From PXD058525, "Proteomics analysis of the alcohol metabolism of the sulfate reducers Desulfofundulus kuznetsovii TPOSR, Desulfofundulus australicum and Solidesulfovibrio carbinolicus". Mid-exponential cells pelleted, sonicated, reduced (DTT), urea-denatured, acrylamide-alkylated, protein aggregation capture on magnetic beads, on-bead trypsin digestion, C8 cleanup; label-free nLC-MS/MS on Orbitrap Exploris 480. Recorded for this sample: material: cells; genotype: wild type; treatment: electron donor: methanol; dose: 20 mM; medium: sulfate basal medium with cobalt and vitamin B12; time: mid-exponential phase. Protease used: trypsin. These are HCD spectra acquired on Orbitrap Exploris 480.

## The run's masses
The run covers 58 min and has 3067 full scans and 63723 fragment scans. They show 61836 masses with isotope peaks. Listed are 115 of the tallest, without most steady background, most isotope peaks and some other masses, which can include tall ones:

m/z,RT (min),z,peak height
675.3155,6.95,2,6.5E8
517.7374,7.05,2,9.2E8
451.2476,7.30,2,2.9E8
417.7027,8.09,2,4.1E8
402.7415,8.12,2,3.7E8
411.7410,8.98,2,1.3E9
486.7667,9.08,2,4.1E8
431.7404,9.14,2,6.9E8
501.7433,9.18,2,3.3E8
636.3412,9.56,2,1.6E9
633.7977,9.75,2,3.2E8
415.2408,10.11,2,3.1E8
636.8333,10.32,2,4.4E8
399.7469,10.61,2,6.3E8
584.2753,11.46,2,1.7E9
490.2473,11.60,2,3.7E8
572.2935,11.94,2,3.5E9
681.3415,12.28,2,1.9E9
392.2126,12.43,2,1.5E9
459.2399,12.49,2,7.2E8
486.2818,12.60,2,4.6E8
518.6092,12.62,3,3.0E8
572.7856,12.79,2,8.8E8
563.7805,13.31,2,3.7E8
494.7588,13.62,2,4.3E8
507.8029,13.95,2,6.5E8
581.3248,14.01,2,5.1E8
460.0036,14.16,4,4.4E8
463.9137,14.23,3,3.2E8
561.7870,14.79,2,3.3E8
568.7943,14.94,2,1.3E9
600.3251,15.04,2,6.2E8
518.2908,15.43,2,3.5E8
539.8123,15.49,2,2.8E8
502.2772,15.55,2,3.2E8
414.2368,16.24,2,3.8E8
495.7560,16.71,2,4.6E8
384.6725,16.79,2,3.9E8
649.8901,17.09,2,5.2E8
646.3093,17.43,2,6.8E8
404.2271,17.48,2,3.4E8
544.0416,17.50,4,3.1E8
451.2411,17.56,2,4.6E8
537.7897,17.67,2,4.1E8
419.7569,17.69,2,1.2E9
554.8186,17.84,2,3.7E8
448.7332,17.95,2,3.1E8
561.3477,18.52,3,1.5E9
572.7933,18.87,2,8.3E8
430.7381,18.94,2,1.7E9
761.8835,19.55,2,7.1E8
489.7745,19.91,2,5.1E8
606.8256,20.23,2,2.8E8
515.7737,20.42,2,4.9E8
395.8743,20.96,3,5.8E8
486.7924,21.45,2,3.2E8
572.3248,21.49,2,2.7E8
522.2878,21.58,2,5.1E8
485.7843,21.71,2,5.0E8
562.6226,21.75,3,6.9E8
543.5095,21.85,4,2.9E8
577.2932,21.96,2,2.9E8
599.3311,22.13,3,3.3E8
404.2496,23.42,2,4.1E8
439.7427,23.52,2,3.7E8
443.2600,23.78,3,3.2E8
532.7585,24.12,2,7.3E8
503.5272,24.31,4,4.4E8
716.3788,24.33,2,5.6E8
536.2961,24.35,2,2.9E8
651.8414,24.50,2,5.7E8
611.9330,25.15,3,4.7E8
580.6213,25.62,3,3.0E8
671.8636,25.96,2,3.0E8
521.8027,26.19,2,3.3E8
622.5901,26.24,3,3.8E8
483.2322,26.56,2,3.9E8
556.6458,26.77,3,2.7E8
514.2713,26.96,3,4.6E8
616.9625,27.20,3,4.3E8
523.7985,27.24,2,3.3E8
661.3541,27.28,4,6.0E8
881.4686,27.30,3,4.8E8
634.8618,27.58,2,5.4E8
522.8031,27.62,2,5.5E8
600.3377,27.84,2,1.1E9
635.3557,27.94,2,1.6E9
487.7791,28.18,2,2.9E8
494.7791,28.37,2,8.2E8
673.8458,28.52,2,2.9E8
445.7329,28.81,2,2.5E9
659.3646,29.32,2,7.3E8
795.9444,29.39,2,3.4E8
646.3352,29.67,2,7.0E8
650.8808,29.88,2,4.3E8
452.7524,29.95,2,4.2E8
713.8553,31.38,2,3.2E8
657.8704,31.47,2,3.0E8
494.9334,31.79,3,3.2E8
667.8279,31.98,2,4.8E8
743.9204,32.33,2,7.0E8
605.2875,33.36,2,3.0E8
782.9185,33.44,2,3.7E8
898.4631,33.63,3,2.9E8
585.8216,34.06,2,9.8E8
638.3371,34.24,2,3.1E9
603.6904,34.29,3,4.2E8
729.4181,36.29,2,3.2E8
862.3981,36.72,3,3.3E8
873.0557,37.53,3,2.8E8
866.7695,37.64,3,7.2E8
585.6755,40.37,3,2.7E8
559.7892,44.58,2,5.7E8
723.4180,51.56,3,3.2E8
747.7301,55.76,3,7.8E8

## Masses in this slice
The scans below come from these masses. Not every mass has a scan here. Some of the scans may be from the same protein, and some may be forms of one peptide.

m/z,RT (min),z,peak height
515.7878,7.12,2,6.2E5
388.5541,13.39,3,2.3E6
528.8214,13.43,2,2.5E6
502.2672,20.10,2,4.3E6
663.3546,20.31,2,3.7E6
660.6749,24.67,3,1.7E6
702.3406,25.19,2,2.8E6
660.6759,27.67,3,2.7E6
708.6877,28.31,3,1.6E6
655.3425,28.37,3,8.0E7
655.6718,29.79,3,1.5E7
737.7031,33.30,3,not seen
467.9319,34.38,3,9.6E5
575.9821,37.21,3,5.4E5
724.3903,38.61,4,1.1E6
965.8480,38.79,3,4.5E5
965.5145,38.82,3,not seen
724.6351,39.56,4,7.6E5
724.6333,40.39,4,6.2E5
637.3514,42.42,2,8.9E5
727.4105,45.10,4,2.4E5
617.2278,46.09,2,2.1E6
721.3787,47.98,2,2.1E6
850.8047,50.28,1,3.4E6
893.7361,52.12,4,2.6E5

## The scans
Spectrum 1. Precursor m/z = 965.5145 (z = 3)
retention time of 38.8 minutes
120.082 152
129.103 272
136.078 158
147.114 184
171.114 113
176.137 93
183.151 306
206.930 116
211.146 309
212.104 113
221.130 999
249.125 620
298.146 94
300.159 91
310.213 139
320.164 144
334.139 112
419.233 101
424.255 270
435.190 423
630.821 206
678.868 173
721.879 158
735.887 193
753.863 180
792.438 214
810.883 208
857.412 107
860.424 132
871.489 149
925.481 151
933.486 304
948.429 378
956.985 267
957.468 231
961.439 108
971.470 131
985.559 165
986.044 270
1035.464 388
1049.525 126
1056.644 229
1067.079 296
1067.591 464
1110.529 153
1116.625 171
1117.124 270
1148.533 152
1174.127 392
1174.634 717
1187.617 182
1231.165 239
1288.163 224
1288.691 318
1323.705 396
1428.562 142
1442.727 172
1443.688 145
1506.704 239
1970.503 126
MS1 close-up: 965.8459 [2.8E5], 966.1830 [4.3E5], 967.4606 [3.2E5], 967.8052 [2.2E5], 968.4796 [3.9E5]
Possible identities:
1) TFADIDVYDINLNTKDPEKIIETVK (prob. 0.90)
Ion assignments:
147.114,y1
1056.644,y9
871.489,y15(2+)
985.559,y17(2+)
1067.079,y18(2+)
1116.625,y19(2+)
1174.127,y20(2+)
1288.163,y22(2+)
1323.705,y23(2+)
249.125,b2
320.164,b3
435.190,b4
129.103,y1-H2O
221.130,a2
300.159,int. ADI
334.139,int. FAD
120.082,immonium F
136.078,immonium Y
1117.124,y19(2+) iso1
1174.634,y20(2+) iso1

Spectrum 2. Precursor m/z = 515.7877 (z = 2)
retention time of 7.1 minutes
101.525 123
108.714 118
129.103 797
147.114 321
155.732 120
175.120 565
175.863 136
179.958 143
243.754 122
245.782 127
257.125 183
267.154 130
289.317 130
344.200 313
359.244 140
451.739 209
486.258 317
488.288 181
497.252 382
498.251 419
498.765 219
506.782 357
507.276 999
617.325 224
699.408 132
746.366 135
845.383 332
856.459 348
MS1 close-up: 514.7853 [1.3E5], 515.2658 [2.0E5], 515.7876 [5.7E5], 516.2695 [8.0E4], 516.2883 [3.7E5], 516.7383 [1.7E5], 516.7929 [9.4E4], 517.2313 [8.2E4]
Possible identities:
1) KREEEALR (prob. 0.90)
2) RKEEAELR (prob. 0.05)
The fragments do not clearly separate these candidates.
Ion assignments (best match):
175.120,y1
359.244,y3
488.288,y4
617.325,y5
746.366,y6
451.739,y7(2+)
856.459,b7
506.782,p-H2O(2+)
507.276,p-NH3(2+)

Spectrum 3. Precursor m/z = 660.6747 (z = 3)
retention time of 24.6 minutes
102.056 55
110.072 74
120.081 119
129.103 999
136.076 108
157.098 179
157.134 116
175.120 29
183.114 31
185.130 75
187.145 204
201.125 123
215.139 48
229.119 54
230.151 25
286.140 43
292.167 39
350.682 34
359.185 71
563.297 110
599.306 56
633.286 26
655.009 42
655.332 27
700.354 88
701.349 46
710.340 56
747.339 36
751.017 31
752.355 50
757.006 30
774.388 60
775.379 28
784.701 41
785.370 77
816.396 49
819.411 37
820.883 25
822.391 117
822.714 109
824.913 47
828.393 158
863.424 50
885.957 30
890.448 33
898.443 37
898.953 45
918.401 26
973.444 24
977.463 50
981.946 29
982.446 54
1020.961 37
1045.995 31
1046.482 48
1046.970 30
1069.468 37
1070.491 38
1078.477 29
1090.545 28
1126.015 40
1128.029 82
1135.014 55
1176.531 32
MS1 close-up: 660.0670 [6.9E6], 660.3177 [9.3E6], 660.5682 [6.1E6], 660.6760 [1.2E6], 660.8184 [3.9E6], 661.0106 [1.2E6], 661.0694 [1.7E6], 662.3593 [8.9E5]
Possible identities:
1) ALFTKEEALNYHSVW[+15.9949]R (prob. 0.70)
2) other (prob. 0.30)
Ion assignments:
175.120,y1
563.297,y4
700.354,y5
350.682,y5(2+)
863.424,y6
977.463,y7
1090.545,y8
710.340,y11(2+)
774.388,y12(2+)
824.913,y13(2+)
898.443,y14(2+)
185.130,b2
359.185,y2-H2O
816.396,y13-NH3(2+)
157.134,a2
102.056,immonium E
110.072,immonium H
120.081,immonium F
136.076,immonium Y

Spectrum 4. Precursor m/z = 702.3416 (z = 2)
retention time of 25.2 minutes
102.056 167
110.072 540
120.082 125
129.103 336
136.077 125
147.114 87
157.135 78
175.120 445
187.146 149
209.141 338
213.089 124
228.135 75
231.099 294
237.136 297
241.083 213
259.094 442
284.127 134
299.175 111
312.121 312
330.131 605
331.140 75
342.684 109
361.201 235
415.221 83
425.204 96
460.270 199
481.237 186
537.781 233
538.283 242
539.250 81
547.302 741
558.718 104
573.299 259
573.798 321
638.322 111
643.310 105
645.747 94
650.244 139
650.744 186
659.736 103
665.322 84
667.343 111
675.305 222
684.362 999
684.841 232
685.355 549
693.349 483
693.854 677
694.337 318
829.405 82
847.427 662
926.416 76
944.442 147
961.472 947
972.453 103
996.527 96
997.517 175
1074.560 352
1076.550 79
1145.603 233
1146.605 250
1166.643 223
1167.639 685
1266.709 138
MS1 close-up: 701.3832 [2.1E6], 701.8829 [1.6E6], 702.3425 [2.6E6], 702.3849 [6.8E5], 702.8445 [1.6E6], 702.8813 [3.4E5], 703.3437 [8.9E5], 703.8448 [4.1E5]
Possible identities:
1) EEALNYHSVWR (prob. 0.99)
Ion assignments:
175.120,y1
361.201,y2
460.270,y3
547.302,y4
684.362,y5
342.684,y5(2+)
847.427,y6
961.472,y7
481.237,y7(2+)
1074.560,y8
537.781,y8(2+)
573.299,y9(2+)
259.094,b2
330.131,b3
944.442,y7-NH3
241.083,b2-H2O
312.121,b3-H2O
425.204,b4-H2O
539.250,b5-H2O
102.056,a1
231.099,a2
228.135,int. LN
299.175,int. ALN
110.072,immonium H
136.077,immonium Y
538.283,y8(2+) iso1
573.798,y9(2+) iso1

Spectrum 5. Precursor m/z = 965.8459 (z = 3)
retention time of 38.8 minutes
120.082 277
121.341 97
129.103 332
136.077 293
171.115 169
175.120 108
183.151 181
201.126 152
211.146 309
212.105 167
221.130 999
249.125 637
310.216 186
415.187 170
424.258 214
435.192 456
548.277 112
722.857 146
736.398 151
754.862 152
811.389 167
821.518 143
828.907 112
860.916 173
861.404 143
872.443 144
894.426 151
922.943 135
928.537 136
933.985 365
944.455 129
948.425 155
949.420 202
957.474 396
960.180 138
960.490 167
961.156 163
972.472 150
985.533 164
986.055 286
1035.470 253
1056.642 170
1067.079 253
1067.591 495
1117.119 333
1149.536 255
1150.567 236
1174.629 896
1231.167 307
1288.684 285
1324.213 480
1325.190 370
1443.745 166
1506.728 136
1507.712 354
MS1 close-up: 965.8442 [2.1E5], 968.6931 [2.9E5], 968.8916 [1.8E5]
Possible identities:
1) TFADIDVYDIN[+0.9840]LNTKDPEKIIETVK (prob. 0.50)
2) TFADIDVYDINLN[+0.9840]TKDPEKIIETVK (prob. 0.35)
3) other (prob. 0.15)
The site of the modification is ambiguous.
Ion assignments (best match):
1056.642,y9
928.537,y16(2+)
986.055,y17(2+)
1067.591,y18(2+)
1117.119,y19(2+)
1174.629,y20(2+)
1231.167,y21(2+)
1288.684,y22(2+)
1324.213,y23(2+)
249.125,b2
435.192,b4
548.277,b5
129.103,y1-H2O
221.130,a2
960.180,p-NH3(3+)
201.126,int. TV
415.187,int. ADID
120.082,immonium F
136.077,immonium Y

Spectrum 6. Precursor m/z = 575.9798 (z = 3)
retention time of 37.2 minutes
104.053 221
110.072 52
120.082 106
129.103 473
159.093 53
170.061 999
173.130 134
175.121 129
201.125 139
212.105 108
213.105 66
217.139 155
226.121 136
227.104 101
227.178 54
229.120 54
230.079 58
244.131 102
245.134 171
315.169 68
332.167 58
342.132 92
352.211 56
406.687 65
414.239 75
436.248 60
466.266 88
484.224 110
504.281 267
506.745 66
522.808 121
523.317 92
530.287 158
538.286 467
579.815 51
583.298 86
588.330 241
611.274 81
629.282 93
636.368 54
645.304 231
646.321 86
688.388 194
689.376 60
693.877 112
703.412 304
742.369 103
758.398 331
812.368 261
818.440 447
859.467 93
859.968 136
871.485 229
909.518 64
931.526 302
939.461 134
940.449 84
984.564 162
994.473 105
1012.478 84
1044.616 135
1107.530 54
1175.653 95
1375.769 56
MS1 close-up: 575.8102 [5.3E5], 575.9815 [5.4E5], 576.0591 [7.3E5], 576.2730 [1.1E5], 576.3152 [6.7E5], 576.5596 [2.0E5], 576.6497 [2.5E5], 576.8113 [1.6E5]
Possible identities:
1) LPEDSSIILLDHAFR (prob. 0.99)
Ion assignments:
175.121,y1
530.287,y4
758.398,y6
871.485,y7
436.248,y7(2+)
984.564,y8
636.368,y11(2+)
693.877,y12(2+)
538.286,y14(3+)
629.282,b6
742.369,b7
611.274,b6-H2O
110.072,immonium H
120.082,immonium F

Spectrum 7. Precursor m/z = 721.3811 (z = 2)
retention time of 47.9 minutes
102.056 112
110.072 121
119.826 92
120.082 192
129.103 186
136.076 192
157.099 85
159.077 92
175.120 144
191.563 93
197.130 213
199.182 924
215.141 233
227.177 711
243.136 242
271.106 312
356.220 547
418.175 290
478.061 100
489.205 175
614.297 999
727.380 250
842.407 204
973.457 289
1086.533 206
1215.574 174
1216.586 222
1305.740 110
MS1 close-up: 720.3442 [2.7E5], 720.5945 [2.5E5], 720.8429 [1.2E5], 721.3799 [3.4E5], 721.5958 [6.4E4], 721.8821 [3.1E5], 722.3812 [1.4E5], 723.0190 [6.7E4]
Possible identities:
1) LIEIMDIPVFHD (prob. 0.99)
Ion assignments:
271.106,y2
418.175,y3
614.297,y5
727.380,y6
842.407,y7
973.457,y8
1086.533,y9
1215.574,y10
227.177,b2
356.220,b3
199.182,a2
197.130,int. PV
215.141,int. IE-CO
243.136,int. IE
489.205,int. EIMD
102.056,immonium E
110.072,immonium H
120.082,immonium F
1216.586,y10 iso1

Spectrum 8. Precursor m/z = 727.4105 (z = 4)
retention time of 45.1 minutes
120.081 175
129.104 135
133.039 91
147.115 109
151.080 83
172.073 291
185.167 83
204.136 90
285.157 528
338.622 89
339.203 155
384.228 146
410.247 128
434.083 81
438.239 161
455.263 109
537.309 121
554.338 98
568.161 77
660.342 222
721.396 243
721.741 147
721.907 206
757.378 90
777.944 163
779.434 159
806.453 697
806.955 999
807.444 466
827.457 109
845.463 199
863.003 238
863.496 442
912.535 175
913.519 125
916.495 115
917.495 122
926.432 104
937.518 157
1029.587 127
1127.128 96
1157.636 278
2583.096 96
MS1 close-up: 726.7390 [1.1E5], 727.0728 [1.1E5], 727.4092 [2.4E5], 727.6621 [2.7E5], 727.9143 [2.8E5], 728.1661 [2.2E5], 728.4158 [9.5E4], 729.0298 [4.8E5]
Possible identities:
1) GNLVAVVSNGTAVLGLGNIGALAGKPVMEGK (prob. 0.99)
Ion assignments:
147.115,y1
204.136,y2
660.342,y6
845.463,y8
916.495,y9
1029.587,y10
1157.636,y12
721.396,y15(2+)
777.944,y16(2+)
806.453,y17(2+)
863.003,y18(2+)
912.535,y19(2+)
172.073,b2
285.157,b3
384.228,b4
455.263,b5
554.338,b6
129.104,y1-H2O
827.457,y8-H2O
438.239,b5-NH3
537.309,b6-NH3
806.955,y17(2+) iso1
917.495,y9 iso1

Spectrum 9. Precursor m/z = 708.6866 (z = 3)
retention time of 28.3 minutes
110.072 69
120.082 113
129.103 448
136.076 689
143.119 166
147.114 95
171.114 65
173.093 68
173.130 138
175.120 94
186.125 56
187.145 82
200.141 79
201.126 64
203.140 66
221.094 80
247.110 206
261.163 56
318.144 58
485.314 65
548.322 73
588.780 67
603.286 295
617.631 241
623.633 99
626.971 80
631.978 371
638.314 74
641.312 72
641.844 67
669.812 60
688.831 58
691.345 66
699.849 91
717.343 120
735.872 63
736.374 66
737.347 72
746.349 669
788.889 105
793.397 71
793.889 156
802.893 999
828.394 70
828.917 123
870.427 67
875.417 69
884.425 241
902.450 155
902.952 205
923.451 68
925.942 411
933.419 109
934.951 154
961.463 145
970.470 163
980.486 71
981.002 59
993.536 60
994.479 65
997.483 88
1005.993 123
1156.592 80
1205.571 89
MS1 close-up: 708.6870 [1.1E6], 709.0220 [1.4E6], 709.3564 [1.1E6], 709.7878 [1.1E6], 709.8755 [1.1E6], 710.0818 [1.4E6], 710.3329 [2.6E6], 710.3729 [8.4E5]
Possible identities:
1) YGVFADGGWRPDKPGEFPK at M+1 (prob. 0.90)
Ion assignments:
147.114,y1
793.397,y14(2+)
828.917,y15(2+)
902.450,y16(2+)
221.094,b2
129.103,y1-H2O
120.082,immonium F
136.076,immonium Y
902.952,y16(2+) iso1

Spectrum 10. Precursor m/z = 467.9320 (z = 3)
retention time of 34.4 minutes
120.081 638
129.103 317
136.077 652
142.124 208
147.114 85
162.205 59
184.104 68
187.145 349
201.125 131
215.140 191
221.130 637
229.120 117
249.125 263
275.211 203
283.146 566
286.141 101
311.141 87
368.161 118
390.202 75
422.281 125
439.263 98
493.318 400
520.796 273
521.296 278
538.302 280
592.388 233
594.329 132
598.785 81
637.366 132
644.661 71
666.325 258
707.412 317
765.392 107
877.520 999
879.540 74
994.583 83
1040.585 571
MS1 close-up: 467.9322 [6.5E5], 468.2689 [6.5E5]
Possible identities:
1) ITFYGLDVAFKK (prob. 0.99)
Ion assignments:
147.114,y1
275.211,y2
422.281,y3
493.318,y4
592.388,y5
707.412,y6
877.520,y8
439.263,y8(2+)
1040.585,y9
520.796,y9(2+)
594.329,y10(2+)
215.140,b2
129.103,y1-H2O
187.145,a2
201.125,int. LD-CO
221.130,int. TF-CO
229.120,int. LD
249.125,int. TF
283.146,int. FY-CO
286.141,int. GLD
311.141,int. FY
368.161,int. FYG
120.081,immonium F
136.077,immonium Y
521.296,y9(2+) iso1

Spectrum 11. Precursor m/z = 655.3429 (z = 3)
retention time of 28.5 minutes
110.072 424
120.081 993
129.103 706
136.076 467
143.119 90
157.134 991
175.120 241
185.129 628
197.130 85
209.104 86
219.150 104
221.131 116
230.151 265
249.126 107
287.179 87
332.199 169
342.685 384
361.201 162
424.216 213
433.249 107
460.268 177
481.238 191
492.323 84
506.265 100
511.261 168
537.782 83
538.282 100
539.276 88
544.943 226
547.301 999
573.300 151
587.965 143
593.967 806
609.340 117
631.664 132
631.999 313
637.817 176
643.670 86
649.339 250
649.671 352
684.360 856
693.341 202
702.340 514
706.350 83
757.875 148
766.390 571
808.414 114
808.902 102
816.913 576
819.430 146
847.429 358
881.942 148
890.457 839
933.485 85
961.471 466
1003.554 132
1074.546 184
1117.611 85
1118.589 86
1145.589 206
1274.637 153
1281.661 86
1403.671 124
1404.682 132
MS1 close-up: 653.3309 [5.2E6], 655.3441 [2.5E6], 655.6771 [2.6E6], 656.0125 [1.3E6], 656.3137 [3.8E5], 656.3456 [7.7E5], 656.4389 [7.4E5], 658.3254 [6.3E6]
Against scan 4, this peptide measures about 560.34 Da heavier. Recurring here: that scan's y5, y5(2+), y6, y7, y7(2+), y8, y8(2+) and y9(2+). Moved by the same mass: scan 4's b2 to 819.430 (b7 here), b3 to 890.457 (b8 here).
Possible identities:
1) ALFTKEEALNYHSVWR (prob. 0.99)
Ion assignments:
175.120,y1
361.201,y2
460.268,y3
547.301,y4
684.360,y5
342.685,y5(2+)
847.429,y6
424.216,y6(2+)
961.471,y7
481.238,y7(2+)
1074.546,y8
537.782,y8(2+)
1145.589,y9
573.300,y9(2+)
1274.637,y10
637.817,y10(2+)
1403.671,y11
702.340,y11(2+)
766.390,y12(2+)
816.913,y13(2+)
544.943,y13(3+)
593.967,y14(3+)
631.664,y15(3+)
185.129,b2
332.199,b3
433.249,b4
819.430,b7
890.457,b8
1003.554,b9
693.341,y11-H2O(2+)
757.875,y12-NH3(2+)
881.942,y14-NH3(2+)
157.134,a2
649.339,p-H2O(3+)
649.671,p-NH3(3+)
221.131,int. FT-CO
230.151,int. TK
249.126,int. FT
506.265,int. FTKE
110.072,immonium H
120.081,immonium F
136.076,immonium Y
538.282,y8(2+) iso1
1404.682,y11 iso1

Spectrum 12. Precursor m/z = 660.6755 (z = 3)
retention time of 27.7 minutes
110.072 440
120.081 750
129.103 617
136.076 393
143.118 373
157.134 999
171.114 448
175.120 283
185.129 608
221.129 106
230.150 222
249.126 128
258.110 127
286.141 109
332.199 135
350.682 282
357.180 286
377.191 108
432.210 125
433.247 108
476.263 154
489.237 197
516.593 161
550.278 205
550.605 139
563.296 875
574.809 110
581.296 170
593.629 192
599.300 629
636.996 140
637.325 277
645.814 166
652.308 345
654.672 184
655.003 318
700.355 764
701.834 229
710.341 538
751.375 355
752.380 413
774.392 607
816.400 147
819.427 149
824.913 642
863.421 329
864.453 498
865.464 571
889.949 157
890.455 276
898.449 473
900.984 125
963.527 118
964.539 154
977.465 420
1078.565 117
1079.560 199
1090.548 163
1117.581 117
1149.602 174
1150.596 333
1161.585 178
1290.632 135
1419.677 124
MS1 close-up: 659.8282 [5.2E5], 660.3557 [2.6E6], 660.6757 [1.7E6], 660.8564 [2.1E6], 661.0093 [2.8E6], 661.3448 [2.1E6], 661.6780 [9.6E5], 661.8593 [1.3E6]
Against scan 11, the neutral mass is about 16.00 Da heavier. Recurring here: scan 11's b2, b3, b4, b7 and y1. Moved by the same mass, divided by the ion's charge: scan 11's y2 to 377.191, y3 to 476.263, y4 to 563.296, y5 to 700.355, y5(2+) to 350.682.
Possible identities:
1) ALFTKEEALNYHSVW[+15.9949]R (prob. 0.90)
Ion assignments:
175.120,y1
377.191,y2
476.263,y3
563.296,y4
700.355,y5
350.682,y5(2+)
863.421,y6
432.210,y6(2+)
977.465,y7
489.237,y7(2+)
1090.548,y8
1161.585,y9
581.296,y9(2+)
1290.632,y10
645.814,y10(2+)
1419.677,y11
710.341,y11(2+)
774.392,y12(2+)
824.913,y13(2+)
550.278,y13(3+)
898.449,y14(2+)
599.300,y14(3+)
636.996,y15(3+)
185.129,b2
332.199,b3
433.247,b4
819.427,b7
816.400,y13-NH3(2+)
157.134,a2
654.672,p-H2O(3+)
655.003,p-NH3(3+)
221.129,int. FT-CO
230.150,int. TK
249.126,int. FT
110.072,immonium H
120.081,immonium F
136.076,immonium Y
637.325,y15(3+) iso1

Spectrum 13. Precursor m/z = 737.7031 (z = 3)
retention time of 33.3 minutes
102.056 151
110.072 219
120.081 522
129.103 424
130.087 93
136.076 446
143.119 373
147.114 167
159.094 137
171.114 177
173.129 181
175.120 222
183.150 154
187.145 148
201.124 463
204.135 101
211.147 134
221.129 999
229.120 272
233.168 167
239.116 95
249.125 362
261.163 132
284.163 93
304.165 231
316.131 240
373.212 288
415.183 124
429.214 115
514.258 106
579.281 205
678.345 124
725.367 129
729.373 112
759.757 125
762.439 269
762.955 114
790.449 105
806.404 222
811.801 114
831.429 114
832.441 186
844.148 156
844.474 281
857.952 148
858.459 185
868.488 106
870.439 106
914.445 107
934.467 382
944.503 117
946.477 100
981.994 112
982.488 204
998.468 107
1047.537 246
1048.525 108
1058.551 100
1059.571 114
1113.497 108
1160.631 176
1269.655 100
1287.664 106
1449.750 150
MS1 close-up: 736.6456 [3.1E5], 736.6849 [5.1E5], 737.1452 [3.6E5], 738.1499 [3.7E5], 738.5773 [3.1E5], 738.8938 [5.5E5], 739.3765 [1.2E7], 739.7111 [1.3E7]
Compared with scan 1, the neutral mass is about 683.43 Da lighter. Recurring here: scan 1's b2 and y1. Moved by the same mass, divided by the ion's charge: that scan's y9 to 373.212 (y3 here), y18(2+) to 725.367 (y12(2+) here), y23(2+) to 981.994 (y17(2+) here).
Possible identities:
1) TFADIDVYDINLNTKDPEK (prob. 0.90)
Ion assignments:
147.114,y1
373.212,y3
831.429,y7
944.503,y8
1058.551,y9
1449.750,y12
725.367,y12(2+)
946.477,y16(2+)
981.994,y17(2+)
249.125,b2
129.103,y1-H2O
130.087,y1-NH3
1269.655,y11-NH3
221.129,a2
415.183,int. ADID
102.056,immonium E
120.081,immonium F
136.076,immonium Y
982.488,y17(2+) iso1
Apparently also in the isolation window: WELLQQVDTSTR [z=2] - y1 175.120, b2 316.131, b3 429.214, y5 579.281, y6 678.345, y7 806.404, y8 934.467, y10 1160.631

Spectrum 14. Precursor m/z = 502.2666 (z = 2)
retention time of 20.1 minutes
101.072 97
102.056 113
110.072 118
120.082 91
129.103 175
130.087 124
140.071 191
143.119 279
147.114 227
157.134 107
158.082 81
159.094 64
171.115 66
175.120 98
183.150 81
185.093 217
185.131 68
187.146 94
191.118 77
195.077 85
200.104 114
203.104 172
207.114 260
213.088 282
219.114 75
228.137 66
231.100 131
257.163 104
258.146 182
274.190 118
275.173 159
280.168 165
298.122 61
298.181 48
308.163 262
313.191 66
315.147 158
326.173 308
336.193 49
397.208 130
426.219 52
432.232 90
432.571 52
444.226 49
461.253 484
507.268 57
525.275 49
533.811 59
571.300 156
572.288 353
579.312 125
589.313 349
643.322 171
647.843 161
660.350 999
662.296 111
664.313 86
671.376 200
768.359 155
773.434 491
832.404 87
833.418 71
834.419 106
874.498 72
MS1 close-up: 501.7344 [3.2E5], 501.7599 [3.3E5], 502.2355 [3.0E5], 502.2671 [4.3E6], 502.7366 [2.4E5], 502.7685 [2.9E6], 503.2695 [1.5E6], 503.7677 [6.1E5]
Possible identities:
1) ETLAQWQK (prob. 0.99)
Ion assignments:
147.114,y1
275.173,y2
461.253,y3
589.313,y4
660.350,y5
773.434,y6
231.100,b2
129.103,y1-H2O
130.087,y1-NH3
257.163,y2-H2O
258.146,y2-NH3
444.226,y3-NH3
571.300,y4-H2O
572.288,y4-NH3
643.322,y5-NH3
213.088,b2-H2O
326.173,b3-H2O
397.208,b4-H2O
525.275,b5-H2O
102.056,a1
203.104,a2
157.134,int. LA-CO
185.131,int. LA
200.104,int. AQ
313.191,int. LAQ
315.147,int. QW
101.072,immonium Q
159.094,immonium W

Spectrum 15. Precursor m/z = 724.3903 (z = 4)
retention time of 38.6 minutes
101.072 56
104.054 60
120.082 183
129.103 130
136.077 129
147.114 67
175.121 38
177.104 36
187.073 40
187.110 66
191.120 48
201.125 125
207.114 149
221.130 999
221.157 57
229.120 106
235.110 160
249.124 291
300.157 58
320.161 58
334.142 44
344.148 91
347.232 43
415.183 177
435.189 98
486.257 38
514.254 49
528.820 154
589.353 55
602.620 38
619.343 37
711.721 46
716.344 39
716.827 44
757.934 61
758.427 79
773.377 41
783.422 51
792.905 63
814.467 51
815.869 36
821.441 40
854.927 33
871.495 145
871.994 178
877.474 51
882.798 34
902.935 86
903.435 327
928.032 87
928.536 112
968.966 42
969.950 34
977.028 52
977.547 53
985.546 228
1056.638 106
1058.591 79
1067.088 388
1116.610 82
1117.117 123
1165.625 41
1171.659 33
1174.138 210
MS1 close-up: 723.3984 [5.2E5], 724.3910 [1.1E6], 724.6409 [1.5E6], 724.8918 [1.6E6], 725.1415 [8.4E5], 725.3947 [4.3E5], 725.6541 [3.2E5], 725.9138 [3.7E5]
The same neutral mass as scan 1, at another charge and at about the same time. Shared peaks include scan 1's b4, y1, y9, y15(2+), y17(2+), y18(2+), y19(2+) and y20(2+).
Possible identities:
1) TFADIDVYDINLNTKDPEKIIETVK (prob. 0.99)
Ion assignments:
147.114,y1
347.232,y3
589.353,y5
1056.638,y9
528.820,y9(2+)
1171.659,y10
757.934,y13(2+)
814.467,y14(2+)
871.495,y15(2+)
928.032,y16(2+)
985.546,y17(2+)
1067.088,y18(2+)
711.721,y18(3+)
1116.610,y19(2+)
1174.138,y20(2+)
882.798,y23(3+)
249.124,b2
320.161,b3
435.189,b4
129.103,y1-H2O
977.028,y17-NH3(2+)
1165.625,y20-NH3(2+)
221.130,a2
187.073,int. AD
201.125,int. TV
229.120,int. DI
300.157,int. ADI
334.142,int. FAD
344.148,int. DID
415.183,int. ADID
120.082,immonium F
136.077,immonium Y
871.994,y15(2+) iso1
928.536,y16(2+) iso1
1117.117,y19(2+) iso1

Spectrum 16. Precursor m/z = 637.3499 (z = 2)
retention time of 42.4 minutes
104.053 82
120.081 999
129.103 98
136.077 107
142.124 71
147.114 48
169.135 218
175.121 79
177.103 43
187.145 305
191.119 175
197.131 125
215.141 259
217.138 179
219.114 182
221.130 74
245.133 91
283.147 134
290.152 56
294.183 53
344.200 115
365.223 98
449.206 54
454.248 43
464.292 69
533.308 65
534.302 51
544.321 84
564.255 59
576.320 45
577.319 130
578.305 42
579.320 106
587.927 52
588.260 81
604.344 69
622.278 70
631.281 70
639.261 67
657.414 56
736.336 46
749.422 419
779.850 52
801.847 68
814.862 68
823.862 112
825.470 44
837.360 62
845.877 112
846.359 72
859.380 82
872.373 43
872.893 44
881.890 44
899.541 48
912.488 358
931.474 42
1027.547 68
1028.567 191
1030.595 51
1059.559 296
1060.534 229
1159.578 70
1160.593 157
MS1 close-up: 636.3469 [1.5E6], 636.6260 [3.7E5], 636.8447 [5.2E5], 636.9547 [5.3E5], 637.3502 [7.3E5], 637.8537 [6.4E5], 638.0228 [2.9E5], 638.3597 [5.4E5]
Relative to scan 10, this peptide measures about 128.09 Da lighter. Recurring here: that scan's b2 and y1. Moved by the same mass: that scan's y3 to 294.183 (y2 here), y4 to 365.223 (y3 here), y5 to 464.292 (y4 here), y6 to 579.320 (y5 here), y8 to 749.422 (y7 here).
Possible identities:
1) ITFYGLDVAFK (prob. 0.99)
Ion assignments:
147.114,y1
294.183,y2
365.223,y3
464.292,y4
579.320,y5
749.422,y7
912.488,y8
1059.559,y9
1160.593,y10
215.141,b2
129.103,y1-H2O
197.131,b2-H2O
344.200,b3-H2O
187.145,a2
191.119,int. AF-CO
219.114,int. AF
449.206,int. YGLD
120.081,immonium F
136.077,immonium Y

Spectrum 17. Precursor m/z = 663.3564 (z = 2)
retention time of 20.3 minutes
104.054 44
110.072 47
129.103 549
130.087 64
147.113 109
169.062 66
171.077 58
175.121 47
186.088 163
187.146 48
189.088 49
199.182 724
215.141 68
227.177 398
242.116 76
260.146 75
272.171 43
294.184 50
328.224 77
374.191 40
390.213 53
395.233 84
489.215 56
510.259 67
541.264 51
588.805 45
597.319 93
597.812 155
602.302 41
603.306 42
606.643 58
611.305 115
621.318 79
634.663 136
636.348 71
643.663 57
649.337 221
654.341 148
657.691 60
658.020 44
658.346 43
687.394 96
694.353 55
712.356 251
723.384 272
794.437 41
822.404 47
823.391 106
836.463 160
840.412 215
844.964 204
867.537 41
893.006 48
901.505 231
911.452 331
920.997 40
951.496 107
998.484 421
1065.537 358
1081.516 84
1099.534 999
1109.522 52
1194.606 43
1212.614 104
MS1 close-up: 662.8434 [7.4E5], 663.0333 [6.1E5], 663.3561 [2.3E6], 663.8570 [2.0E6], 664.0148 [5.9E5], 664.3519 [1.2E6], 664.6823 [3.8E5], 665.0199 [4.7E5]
Possible identities:
1) ILTSAQTTDTFK (prob. 0.99)
Ion assignments:
147.113,y1
294.184,y2
395.233,y3
510.259,y4
611.305,y5
712.356,y6
840.412,y7
911.452,y8
998.484,y9
1099.534,y10
1212.614,y11
227.177,b2
328.224,b3
129.103,y1-H2O
130.087,y1-NH3
694.353,y6-H2O
822.404,y7-H2O
823.391,y7-NH3
1081.516,y10-H2O
541.264,y10-H2O(2+)
1194.606,y11-H2O
597.812,y11-H2O(2+)
199.182,a2
654.341,p-H2O(2+)
171.077,int. TS-H2O
187.146,int. LT-CO
189.088,int. TS
215.141,int. LT

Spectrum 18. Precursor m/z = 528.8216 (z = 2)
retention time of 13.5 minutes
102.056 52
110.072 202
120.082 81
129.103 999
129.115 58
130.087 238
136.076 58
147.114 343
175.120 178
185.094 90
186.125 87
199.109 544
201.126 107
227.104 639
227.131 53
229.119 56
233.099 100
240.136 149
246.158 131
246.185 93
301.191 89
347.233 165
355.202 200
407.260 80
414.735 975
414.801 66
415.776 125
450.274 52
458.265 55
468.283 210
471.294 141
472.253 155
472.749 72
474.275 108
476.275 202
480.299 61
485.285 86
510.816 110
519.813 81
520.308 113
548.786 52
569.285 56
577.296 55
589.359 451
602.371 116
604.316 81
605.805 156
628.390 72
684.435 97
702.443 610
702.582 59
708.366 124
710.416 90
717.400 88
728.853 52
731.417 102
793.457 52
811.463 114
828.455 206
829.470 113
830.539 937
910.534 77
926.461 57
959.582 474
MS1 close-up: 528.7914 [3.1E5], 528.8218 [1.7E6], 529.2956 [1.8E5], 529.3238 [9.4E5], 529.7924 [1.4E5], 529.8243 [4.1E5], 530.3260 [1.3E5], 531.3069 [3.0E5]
Against scan 15, this peptide measures about 1837.90 Da lighter. The peaks in common include scan 15's y1, y3 and y5.
Possible identities:
1) PEKIIETVK (prob. 0.99)
Ion assignments:
147.114,y1
246.185,y2
347.233,y3
476.275,y4
589.359,y5
702.443,y6
830.539,y7
415.776,y7(2+)
959.582,y8
480.299,y8(2+)
227.104,b2
355.202,b3
468.283,b4
710.416,b6
811.463,b7
910.534,b8
129.103,y1-H2O
130.087,y1-NH3
458.265,y4-H2O
684.435,y6-H2O
407.260,y7-NH3(2+)
471.294,y8-H2O(2+)
450.274,b4-H2O
793.457,b7-H2O
199.109,a2
519.813,p-H2O(2+)
520.308,p-NH3(2+)
201.126,int. TV
102.056,immonium E

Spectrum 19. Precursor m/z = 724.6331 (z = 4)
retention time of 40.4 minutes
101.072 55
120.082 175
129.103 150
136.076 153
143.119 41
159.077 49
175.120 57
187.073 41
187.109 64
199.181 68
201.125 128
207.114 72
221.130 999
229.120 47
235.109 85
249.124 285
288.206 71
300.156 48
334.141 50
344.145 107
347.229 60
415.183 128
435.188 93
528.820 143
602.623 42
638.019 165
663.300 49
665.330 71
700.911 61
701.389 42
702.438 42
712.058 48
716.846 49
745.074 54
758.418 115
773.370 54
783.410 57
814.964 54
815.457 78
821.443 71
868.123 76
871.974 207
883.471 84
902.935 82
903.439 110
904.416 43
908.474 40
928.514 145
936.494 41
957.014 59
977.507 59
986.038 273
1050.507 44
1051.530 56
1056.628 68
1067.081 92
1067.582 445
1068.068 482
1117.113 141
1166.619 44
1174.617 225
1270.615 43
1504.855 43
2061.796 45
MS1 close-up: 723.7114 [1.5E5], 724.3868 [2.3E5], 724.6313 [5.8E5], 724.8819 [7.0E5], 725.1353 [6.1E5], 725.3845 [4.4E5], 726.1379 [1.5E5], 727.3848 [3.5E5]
Compared with scan 15, this peptide measures about 0.97 Da heavier. Recurring here: scan 15's b2, b4, y3, y9 and y9(2+). Shifted by that mass, divided by the ion's charge: that scan's y13(2+) to 758.418, y14(2+) to 814.964, y15(2+) to 871.974, y16(2+) to 928.514, y17(2+) to 986.038.
Possible identities:
1) TFADIDVYDINLN[+0.9840]TKDPEKIIETVK (prob. 0.95)
Ion assignments:
347.229,y3
702.438,y6
1056.628,y9
528.820,y9(2+)
700.911,y12(2+)
758.418,y13(2+)
814.964,y14(2+)
871.974,y15(2+)
928.514,y16(2+)
986.038,y17(2+)
1067.582,y18(2+)
712.058,y18(3+)
1117.113,y19(2+)
745.074,y19(3+)
1174.617,y20(2+)
783.410,y20(3+)
249.124,b2
435.188,b4
663.300,b6
129.103,y1-H2O
977.507,y17-NH3(2+)
221.130,a2
159.077,int. AD-CO
187.073,int. AD
201.125,int. TV
229.120,int. DI
300.156,int. ADI
334.141,int. FAD
344.145,int. DID
415.183,int. ADID
120.082,immonium F
136.076,immonium Y

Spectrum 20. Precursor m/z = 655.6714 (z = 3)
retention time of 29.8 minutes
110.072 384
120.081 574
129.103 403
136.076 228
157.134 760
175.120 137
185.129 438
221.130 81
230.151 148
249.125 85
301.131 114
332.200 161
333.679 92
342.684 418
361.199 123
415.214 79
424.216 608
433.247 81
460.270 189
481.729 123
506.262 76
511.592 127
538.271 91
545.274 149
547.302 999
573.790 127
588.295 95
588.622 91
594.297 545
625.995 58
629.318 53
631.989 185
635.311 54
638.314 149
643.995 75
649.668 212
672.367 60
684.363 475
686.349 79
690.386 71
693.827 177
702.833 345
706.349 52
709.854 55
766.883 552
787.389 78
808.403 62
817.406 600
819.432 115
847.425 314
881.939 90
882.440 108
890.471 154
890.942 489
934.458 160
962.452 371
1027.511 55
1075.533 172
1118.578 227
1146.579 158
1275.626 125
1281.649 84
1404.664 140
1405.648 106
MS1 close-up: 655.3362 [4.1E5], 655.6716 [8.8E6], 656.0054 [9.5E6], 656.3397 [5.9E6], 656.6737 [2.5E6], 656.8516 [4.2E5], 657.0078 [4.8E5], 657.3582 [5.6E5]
Against scan 11, the neutral mass is about 0.99 Da heavier. The peaks in common include that scan's y1, y2, y3, y4, y5, y5(2+), y6 and y6(2+). Shifted by that mass, divided by the ion's charge: that scan's y7 to 962.452, y7(2+) to 481.729, y8 to 1075.533, y8(2+) to 538.271, y9 to 1146.579.
Possible identities:
1) ALFTKEEALN[+0.9840]YHSVWR (prob. 0.99)
Ion assignments:
175.120,y1
361.199,y2
460.270,y3
547.302,y4
684.363,y5
342.684,y5(2+)
847.425,y6
424.216,y6(2+)
962.452,y7
481.729,y7(2+)
1075.533,y8
538.271,y8(2+)
1146.579,y9
573.790,y9(2+)
1275.626,y10
638.314,y10(2+)
1404.664,y11
702.833,y11(2+)
766.883,y12(2+)
817.406,y13(2+)
545.274,y13(3+)
890.942,y14(2+)
594.297,y14(3+)
631.989,y15(3+)
185.129,b2
332.200,b3
433.247,b4
690.386,b6
819.432,b7
890.471,b8
1118.578,b10
1281.649,b11
709.854,b12(2+)
333.679,y5-H2O(2+)
415.214,y6-H2O(2+)
693.827,y11-H2O(2+)
808.403,y13-H2O(2+)
881.939,y14-H2O(2+)
157.134,a2
649.668,p-H2O(3+)
221.130,int. FT-CO
230.151,int. TK
249.125,int. FT
301.131,int. YH
506.262,int. FTKE
110.072,immonium H
120.081,immonium F
136.076,immonium Y
882.440,y14-H2O(2+) iso1

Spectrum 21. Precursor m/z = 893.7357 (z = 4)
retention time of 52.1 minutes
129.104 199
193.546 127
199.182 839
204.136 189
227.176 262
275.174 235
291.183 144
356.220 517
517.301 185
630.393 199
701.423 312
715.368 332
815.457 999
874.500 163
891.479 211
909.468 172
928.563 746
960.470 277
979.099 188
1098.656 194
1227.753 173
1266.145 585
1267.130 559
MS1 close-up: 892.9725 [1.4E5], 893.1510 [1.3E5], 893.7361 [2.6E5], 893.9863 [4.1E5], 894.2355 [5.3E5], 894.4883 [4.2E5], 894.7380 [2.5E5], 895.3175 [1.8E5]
Possible identities:
1) LIEIMDIPVFHDDQHGTAIISGAGIINALEIAGK (prob. 0.90)
Ion assignments:
204.136,y2
275.174,y3
517.301,y5
630.393,y6
701.423,y7
815.457,y8
928.563,y9
1098.656,y11
227.176,b2
356.220,b3
715.368,b6
1266.145,b24(2+)
129.104,y1-H2O
199.182,a2

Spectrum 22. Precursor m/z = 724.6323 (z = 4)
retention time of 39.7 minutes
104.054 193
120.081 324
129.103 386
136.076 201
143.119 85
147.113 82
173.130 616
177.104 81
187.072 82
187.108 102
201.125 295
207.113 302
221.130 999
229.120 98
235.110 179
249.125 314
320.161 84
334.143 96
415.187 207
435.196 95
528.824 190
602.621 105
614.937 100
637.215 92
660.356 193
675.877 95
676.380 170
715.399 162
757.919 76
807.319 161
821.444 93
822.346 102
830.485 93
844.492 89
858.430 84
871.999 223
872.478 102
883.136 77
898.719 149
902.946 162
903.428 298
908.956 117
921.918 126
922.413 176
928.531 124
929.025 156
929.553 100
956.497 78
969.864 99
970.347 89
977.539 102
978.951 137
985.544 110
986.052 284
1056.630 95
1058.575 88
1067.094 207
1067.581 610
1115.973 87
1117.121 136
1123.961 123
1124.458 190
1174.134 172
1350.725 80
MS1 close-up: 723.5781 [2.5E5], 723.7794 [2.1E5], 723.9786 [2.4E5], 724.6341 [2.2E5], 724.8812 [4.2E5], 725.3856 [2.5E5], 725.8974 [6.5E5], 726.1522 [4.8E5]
Same precursor as scan 19. A modification may sit on another residue here, which would move the fragments between the two sites. Recurring here: scan 19's b2, b4, y9, y9(2+), y16(2+), y17(2+), y18(2+) and y19(2+).
Possible identities:
1) TFADIDVYDIN[+0.9840]LNTKDPEKIIETVK (prob. 0.70)
2) TFADIDVYDINLN[+0.9840]TKDPEKIIETVK (prob. 0.15)
3) other (prob. 0.15)
The site of the modification is ambiguous.
Ion assignments (best match):
147.113,y1
1056.630,y9
528.824,y9(2+)
757.919,y13(2+)
871.999,y15(2+)
928.531,y16(2+)
986.052,y17(2+)
1067.581,y18(2+)
1117.121,y19(2+)
883.136,y23(3+)
249.125,b2
320.161,b3
435.196,b4
129.103,y1-H2O
977.539,y17-NH3(2+)
1058.575,y18-H2O(2+)
221.130,a2
334.143,int. FAD
415.187,int. ADID
120.081,immonium F
136.076,immonium Y
929.025,y16(2+) iso1

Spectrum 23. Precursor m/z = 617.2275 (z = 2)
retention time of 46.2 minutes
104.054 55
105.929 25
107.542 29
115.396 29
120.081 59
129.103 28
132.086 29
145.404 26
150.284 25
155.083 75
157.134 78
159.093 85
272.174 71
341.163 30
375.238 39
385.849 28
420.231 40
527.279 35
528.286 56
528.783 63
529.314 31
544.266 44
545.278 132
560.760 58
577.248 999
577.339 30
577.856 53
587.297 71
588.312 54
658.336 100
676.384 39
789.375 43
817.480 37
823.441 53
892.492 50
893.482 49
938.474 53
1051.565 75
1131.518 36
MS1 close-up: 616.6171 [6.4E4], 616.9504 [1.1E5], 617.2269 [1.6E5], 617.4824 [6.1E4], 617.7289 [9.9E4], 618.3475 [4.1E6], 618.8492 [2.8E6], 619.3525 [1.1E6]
Possible identities: not identified

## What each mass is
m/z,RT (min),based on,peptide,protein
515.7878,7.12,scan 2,KREEEALR,histidine kinase (A0A4P6HG20)
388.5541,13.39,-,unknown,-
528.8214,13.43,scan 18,PEKIIETVK,Malate dehydrogenase (A0A4P6HIF0)
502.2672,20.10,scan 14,ETLAQWQK,Uncharacterized protein (A0A4P6HP57)
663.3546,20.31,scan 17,ILTSAQTTDTFK,Uncharacterized protein (A0A4P6HP57)
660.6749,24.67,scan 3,ALFTKEEALNYHSVW[+15.9949]R (uncertain),"Malate dehydrogenase (A0A4P6HIF0), if the peptide is right"
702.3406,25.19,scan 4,EEALNYHSVWR,Malate dehydrogenase (A0A4P6HIF0)
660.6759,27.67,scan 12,ALFTKEEALNYHSVW[+15.9949]R,Malate dehydrogenase (A0A4P6HIF0)
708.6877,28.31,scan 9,YGVFADGGWRPDKPGEFPK at M+1,Uncharacterized protein (A0A4P6HP57)
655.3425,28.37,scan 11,ALFTKEEALNYHSVWR,Malate dehydrogenase (A0A4P6HIF0)
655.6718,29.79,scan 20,ALFTKEEALN[+0.9840]YHSVWR,Malate dehydrogenase (A0A4P6HIF0)
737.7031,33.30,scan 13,TFADIDVYDINLNTKDPEK,Malate dehydrogenase (A0A4P6HIF0)
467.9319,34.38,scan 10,ITFYGLDVAFKK,Uncharacterized protein (A0A4P6HP57)
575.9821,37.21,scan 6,LPEDSSIILLDHAFR,histidine kinase (A0A4P6HG20)
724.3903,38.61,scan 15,TFADIDVYDINLNTKDPEKIIETVK,Malate dehydrogenase (A0A4P6HIF0)
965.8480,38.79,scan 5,TFADIDVYDIN[+0.9840]LNTKDPEKIIETVK (only a guess),"Malate dehydrogenase (A0A4P6HIF0), if the peptide is right"
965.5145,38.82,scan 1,TFADIDVYDINLNTKDPEKIIETVK,Malate dehydrogenase (A0A4P6HIF0)
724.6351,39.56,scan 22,TFADIDVYDIN[+0.9840]LNTKDPEKIIETVK (site uncertain),Malate dehydrogenase (A0A4P6HIF0)
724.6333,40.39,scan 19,TFADIDVYDINLN[+0.9840]TKDPEKIIETVK,Malate dehydrogenase (A0A4P6HIF0)
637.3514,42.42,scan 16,ITFYGLDVAFK,Uncharacterized protein (A0A4P6HP57)
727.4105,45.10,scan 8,GNLVAVVSNGTAVLGLGNIGALAGKPVMEGK,Malate dehydrogenase (A0A4P6HIF0)
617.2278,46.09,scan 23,unknown,-
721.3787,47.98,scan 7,LIEIMDIPVFHD,Malate dehydrogenase (A0A4P6HIF0)
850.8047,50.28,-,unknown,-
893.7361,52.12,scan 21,LIEIMDIPVFHDDQHGTAIISGAGIINALEIAGK,Malate dehydrogenase (A0A4P6HIF0)

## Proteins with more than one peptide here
- Scans 1, 4, 7, 8, 11, 12, 13, 15, 18, 19, 20, 21 and 22: 8 peptides of Malate dehydrogenase (C3Y92_04735, A0A4P6HIF0, Solidesulfovibrio carbinolicus). These scans cover residues 2-17, 64-94, 100-124 and 150-183 of its 439 residues. Scans 3 and 5 may belong here too.
- Scans 2 and 6: 2 peptides of histidine kinase (C3Y92_01900, A0A4P6HG20, Solidesulfovibrio carbinolicus). These scans cover residues 192-206 and 488-495 of its 745 residues.
- Scans 9, 10, 14, 16 and 17: 5 peptides of Uncharacterized protein (C3Y92_18175, A0A4P6HP57, Solidesulfovibrio carbinolicus). These scans cover residues 33-40, 54-65, 84-95 and 191-209 of its 285 residues.